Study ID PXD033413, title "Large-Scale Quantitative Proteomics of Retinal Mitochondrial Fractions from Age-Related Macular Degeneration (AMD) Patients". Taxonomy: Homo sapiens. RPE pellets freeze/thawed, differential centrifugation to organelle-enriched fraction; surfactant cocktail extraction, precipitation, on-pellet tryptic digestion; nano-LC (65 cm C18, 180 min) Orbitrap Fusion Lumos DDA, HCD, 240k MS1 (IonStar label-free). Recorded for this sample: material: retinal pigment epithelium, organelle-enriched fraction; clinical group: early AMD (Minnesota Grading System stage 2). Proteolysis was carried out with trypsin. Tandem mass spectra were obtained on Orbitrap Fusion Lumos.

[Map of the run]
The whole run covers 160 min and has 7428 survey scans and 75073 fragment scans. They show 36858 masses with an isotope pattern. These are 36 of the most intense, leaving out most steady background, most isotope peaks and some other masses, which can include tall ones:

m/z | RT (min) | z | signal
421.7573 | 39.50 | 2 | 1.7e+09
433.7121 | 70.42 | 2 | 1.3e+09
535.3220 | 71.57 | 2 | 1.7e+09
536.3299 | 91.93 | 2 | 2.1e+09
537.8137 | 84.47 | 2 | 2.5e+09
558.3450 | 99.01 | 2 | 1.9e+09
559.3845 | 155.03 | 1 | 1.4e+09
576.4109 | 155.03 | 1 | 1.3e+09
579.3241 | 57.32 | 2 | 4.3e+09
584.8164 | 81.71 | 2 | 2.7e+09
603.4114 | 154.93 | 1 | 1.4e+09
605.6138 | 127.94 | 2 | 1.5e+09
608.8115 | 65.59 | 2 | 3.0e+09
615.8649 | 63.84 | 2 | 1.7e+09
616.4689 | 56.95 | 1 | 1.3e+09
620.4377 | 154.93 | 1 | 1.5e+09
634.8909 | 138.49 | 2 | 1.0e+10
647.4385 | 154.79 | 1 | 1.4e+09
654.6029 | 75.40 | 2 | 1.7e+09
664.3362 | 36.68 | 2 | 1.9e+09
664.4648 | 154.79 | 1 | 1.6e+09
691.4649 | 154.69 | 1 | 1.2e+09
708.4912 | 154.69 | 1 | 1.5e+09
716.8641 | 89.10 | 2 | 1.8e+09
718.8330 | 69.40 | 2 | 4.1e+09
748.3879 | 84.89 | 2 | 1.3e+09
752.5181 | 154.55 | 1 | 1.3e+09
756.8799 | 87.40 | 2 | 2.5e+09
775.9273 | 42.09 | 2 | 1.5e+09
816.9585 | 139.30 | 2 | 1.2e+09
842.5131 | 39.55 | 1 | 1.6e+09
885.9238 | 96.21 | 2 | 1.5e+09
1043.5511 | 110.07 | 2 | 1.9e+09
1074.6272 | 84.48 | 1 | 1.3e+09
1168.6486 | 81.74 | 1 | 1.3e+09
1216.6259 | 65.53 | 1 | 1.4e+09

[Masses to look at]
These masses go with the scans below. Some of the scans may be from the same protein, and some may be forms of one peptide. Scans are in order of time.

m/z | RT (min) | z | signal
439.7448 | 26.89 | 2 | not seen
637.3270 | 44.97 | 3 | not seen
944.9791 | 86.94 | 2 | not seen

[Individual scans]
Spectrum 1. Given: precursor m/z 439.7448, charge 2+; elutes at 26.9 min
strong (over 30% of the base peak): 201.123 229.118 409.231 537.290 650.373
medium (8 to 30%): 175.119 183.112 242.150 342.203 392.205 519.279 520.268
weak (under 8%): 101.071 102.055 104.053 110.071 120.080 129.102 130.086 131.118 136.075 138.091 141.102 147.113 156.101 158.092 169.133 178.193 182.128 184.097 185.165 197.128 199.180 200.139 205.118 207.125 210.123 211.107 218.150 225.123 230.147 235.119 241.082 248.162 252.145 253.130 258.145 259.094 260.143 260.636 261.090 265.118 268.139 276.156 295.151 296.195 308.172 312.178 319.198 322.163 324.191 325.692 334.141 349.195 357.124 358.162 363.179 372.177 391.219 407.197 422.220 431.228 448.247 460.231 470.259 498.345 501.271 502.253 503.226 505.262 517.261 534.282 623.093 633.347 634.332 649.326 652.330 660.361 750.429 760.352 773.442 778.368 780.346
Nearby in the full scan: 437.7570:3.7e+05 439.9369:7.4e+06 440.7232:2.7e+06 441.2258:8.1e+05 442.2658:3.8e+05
Marked peaks: 101.071 imm(Q), 110.071 imm(H), 158.092 y1-NH3, 175.119 y1, 201.123 a2, 207.125 int. PH-CO, 211.107 b2-H2O, 229.118 b2, 235.119 int. PH, 242.150 int. LQ, 260.636 y4-NH3^2, 295.151 y2-NH3, 312.178 y2, 324.191 b3-H2O, 325.692 y5^2, 342.203 b3, 363.179 int. QPH, 391.219 y3-H2O, 392.205 y3-NH3, 409.231 y3, 431.228 p-NH3^2, 470.259 b4, 519.279 y4-H2O, 520.268 y4-NH3, 537.290 y4, 633.347 y5-NH3, 650.373 y5
Plausible peptides:
1. DLLQPHR | almost certain, 99%

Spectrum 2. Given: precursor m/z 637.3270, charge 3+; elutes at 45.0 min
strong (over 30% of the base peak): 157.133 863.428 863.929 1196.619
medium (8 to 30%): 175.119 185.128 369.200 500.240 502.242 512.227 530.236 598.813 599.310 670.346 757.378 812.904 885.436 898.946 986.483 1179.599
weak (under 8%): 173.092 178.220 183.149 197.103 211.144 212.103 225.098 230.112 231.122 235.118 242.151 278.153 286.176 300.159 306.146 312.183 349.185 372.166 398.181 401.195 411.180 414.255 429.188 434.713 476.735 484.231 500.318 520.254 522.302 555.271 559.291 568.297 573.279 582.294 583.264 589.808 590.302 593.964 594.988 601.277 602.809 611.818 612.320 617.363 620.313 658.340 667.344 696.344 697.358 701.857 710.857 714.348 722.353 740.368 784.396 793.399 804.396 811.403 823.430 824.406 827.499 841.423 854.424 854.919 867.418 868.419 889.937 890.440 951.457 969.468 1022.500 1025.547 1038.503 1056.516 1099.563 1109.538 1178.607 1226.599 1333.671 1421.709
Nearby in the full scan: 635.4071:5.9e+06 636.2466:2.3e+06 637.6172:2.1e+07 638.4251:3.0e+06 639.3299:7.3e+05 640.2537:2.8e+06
Marked peaks: 157.133 a2, 173.092 int. AT, 175.119 y1, 183.149 int. PL-CO, 185.128 b2, 197.103 int. SH-CO, 211.144 int. PL, 212.103 int. TQ-H2O, 225.098 int. SH, 230.112 int. TQ, 235.118 int. HP, 286.176 b3, 300.159 y5^2, 306.146 int. TGF, 369.200 y3, 372.166 int. FSH, 429.188 int. GFSH, 434.713 y8-NH3^2, 500.240 y4, 559.291 b6-H2O, 568.297 b11-H2O^2, 589.808 y11-H2O^2, 590.302 y11-NH3^2, 598.813 y11^2, 599.310 y5, 611.818 b12-H2O^2, 612.320 b12-H2O^2 13C, 658.340 y12-H2O^2, 667.344 y12^2, 670.346 y6, 696.344 b7-H2O, 697.358 b14-NH3^2, 701.857 y13-H2O^2, 710.857 y13^2, 757.378 y7, 784.396 y14^2, 793.399 b8-H2O, 804.396 y15-NH3^2, 811.403 b8, 812.904 y15^2, 854.424 y16-H2O^2, 854.919 y16-NH3^2, 863.428 y16^2, 863.929 y16^2 13C, 867.418 y8-H2O, 885.436 y8, 889.937 y17-H2O^2, 890.440 y17-NH3^2, 898.946 y17^2, 986.483 y9, 1025.547 b10, 1099.563 y10, 1178.607 y11-H2O, 1179.599 y11-NH3, 1196.619 y11, 1333.671 y12
Plausible peptides:
1. LATGFSHPLTQSAVMGHR | almost certain, 99%

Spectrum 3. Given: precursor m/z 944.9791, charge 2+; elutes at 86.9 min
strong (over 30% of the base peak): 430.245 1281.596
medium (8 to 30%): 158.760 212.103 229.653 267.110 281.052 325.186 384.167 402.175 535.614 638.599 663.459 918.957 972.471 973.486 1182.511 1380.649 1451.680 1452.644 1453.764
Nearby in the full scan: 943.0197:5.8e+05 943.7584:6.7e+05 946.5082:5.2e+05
Marked peaks: 212.103 b2, 325.186 b3, 1182.511 y10, 1380.649 y12, 1451.680 y13
Plausible peptides:
1. PNLLAVVTESTDAHHER | highly likely, 90%

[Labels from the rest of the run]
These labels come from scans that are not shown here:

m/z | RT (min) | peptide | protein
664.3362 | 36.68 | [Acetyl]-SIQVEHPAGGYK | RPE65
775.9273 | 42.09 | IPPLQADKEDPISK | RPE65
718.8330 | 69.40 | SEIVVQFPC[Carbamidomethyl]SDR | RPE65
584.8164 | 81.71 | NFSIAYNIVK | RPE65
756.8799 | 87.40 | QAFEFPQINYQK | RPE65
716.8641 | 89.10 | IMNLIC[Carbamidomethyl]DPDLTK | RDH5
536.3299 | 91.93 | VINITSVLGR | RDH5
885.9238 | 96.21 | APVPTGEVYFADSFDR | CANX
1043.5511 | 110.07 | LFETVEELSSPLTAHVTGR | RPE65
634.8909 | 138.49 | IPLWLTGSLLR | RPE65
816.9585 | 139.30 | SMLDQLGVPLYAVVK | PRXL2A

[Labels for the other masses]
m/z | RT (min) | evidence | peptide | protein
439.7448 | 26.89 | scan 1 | DLLQPHR | POGLUT3
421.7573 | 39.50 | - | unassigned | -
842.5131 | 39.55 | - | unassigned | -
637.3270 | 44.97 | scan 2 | LATGFSHPLTQSAVMGHR | CYBC1
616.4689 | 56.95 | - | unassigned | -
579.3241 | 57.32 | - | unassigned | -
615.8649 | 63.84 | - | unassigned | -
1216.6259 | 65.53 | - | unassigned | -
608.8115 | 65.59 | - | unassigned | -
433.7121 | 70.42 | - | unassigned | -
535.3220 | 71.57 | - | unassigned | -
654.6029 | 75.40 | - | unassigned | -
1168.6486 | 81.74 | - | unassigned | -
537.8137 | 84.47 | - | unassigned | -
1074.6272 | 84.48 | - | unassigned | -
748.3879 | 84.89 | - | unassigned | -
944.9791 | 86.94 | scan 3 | PNLLAVVTESTDAHHER | EMC1
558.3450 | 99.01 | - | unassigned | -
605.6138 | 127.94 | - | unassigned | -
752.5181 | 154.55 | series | probably a PEG-type polymer or detergent, in a series with steps of C2H4O | -
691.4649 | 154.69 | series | probably a PEG-type polymer or detergent, in a series with steps of C2H4O | -
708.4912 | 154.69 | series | probably a PEG-type polymer or detergent, in a series with steps of C2H4O | -
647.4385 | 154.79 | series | probably a PEG-type polymer or detergent, in a series with steps of C2H4O | -
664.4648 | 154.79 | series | probably a PEG-type polymer or detergent, in a series with steps of C2H4O | -
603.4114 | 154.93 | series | probably a PEG-type polymer or detergent, in a series with steps of C2H4O | -
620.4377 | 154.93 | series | probably a PEG-type polymer or detergent, in a series with steps of C2H4O | -
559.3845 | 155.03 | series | probably a PEG-type polymer or detergent, in a series with steps of C2H4O | -
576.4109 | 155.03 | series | probably a PEG-type polymer or detergent, in a series with steps of C2H4O | -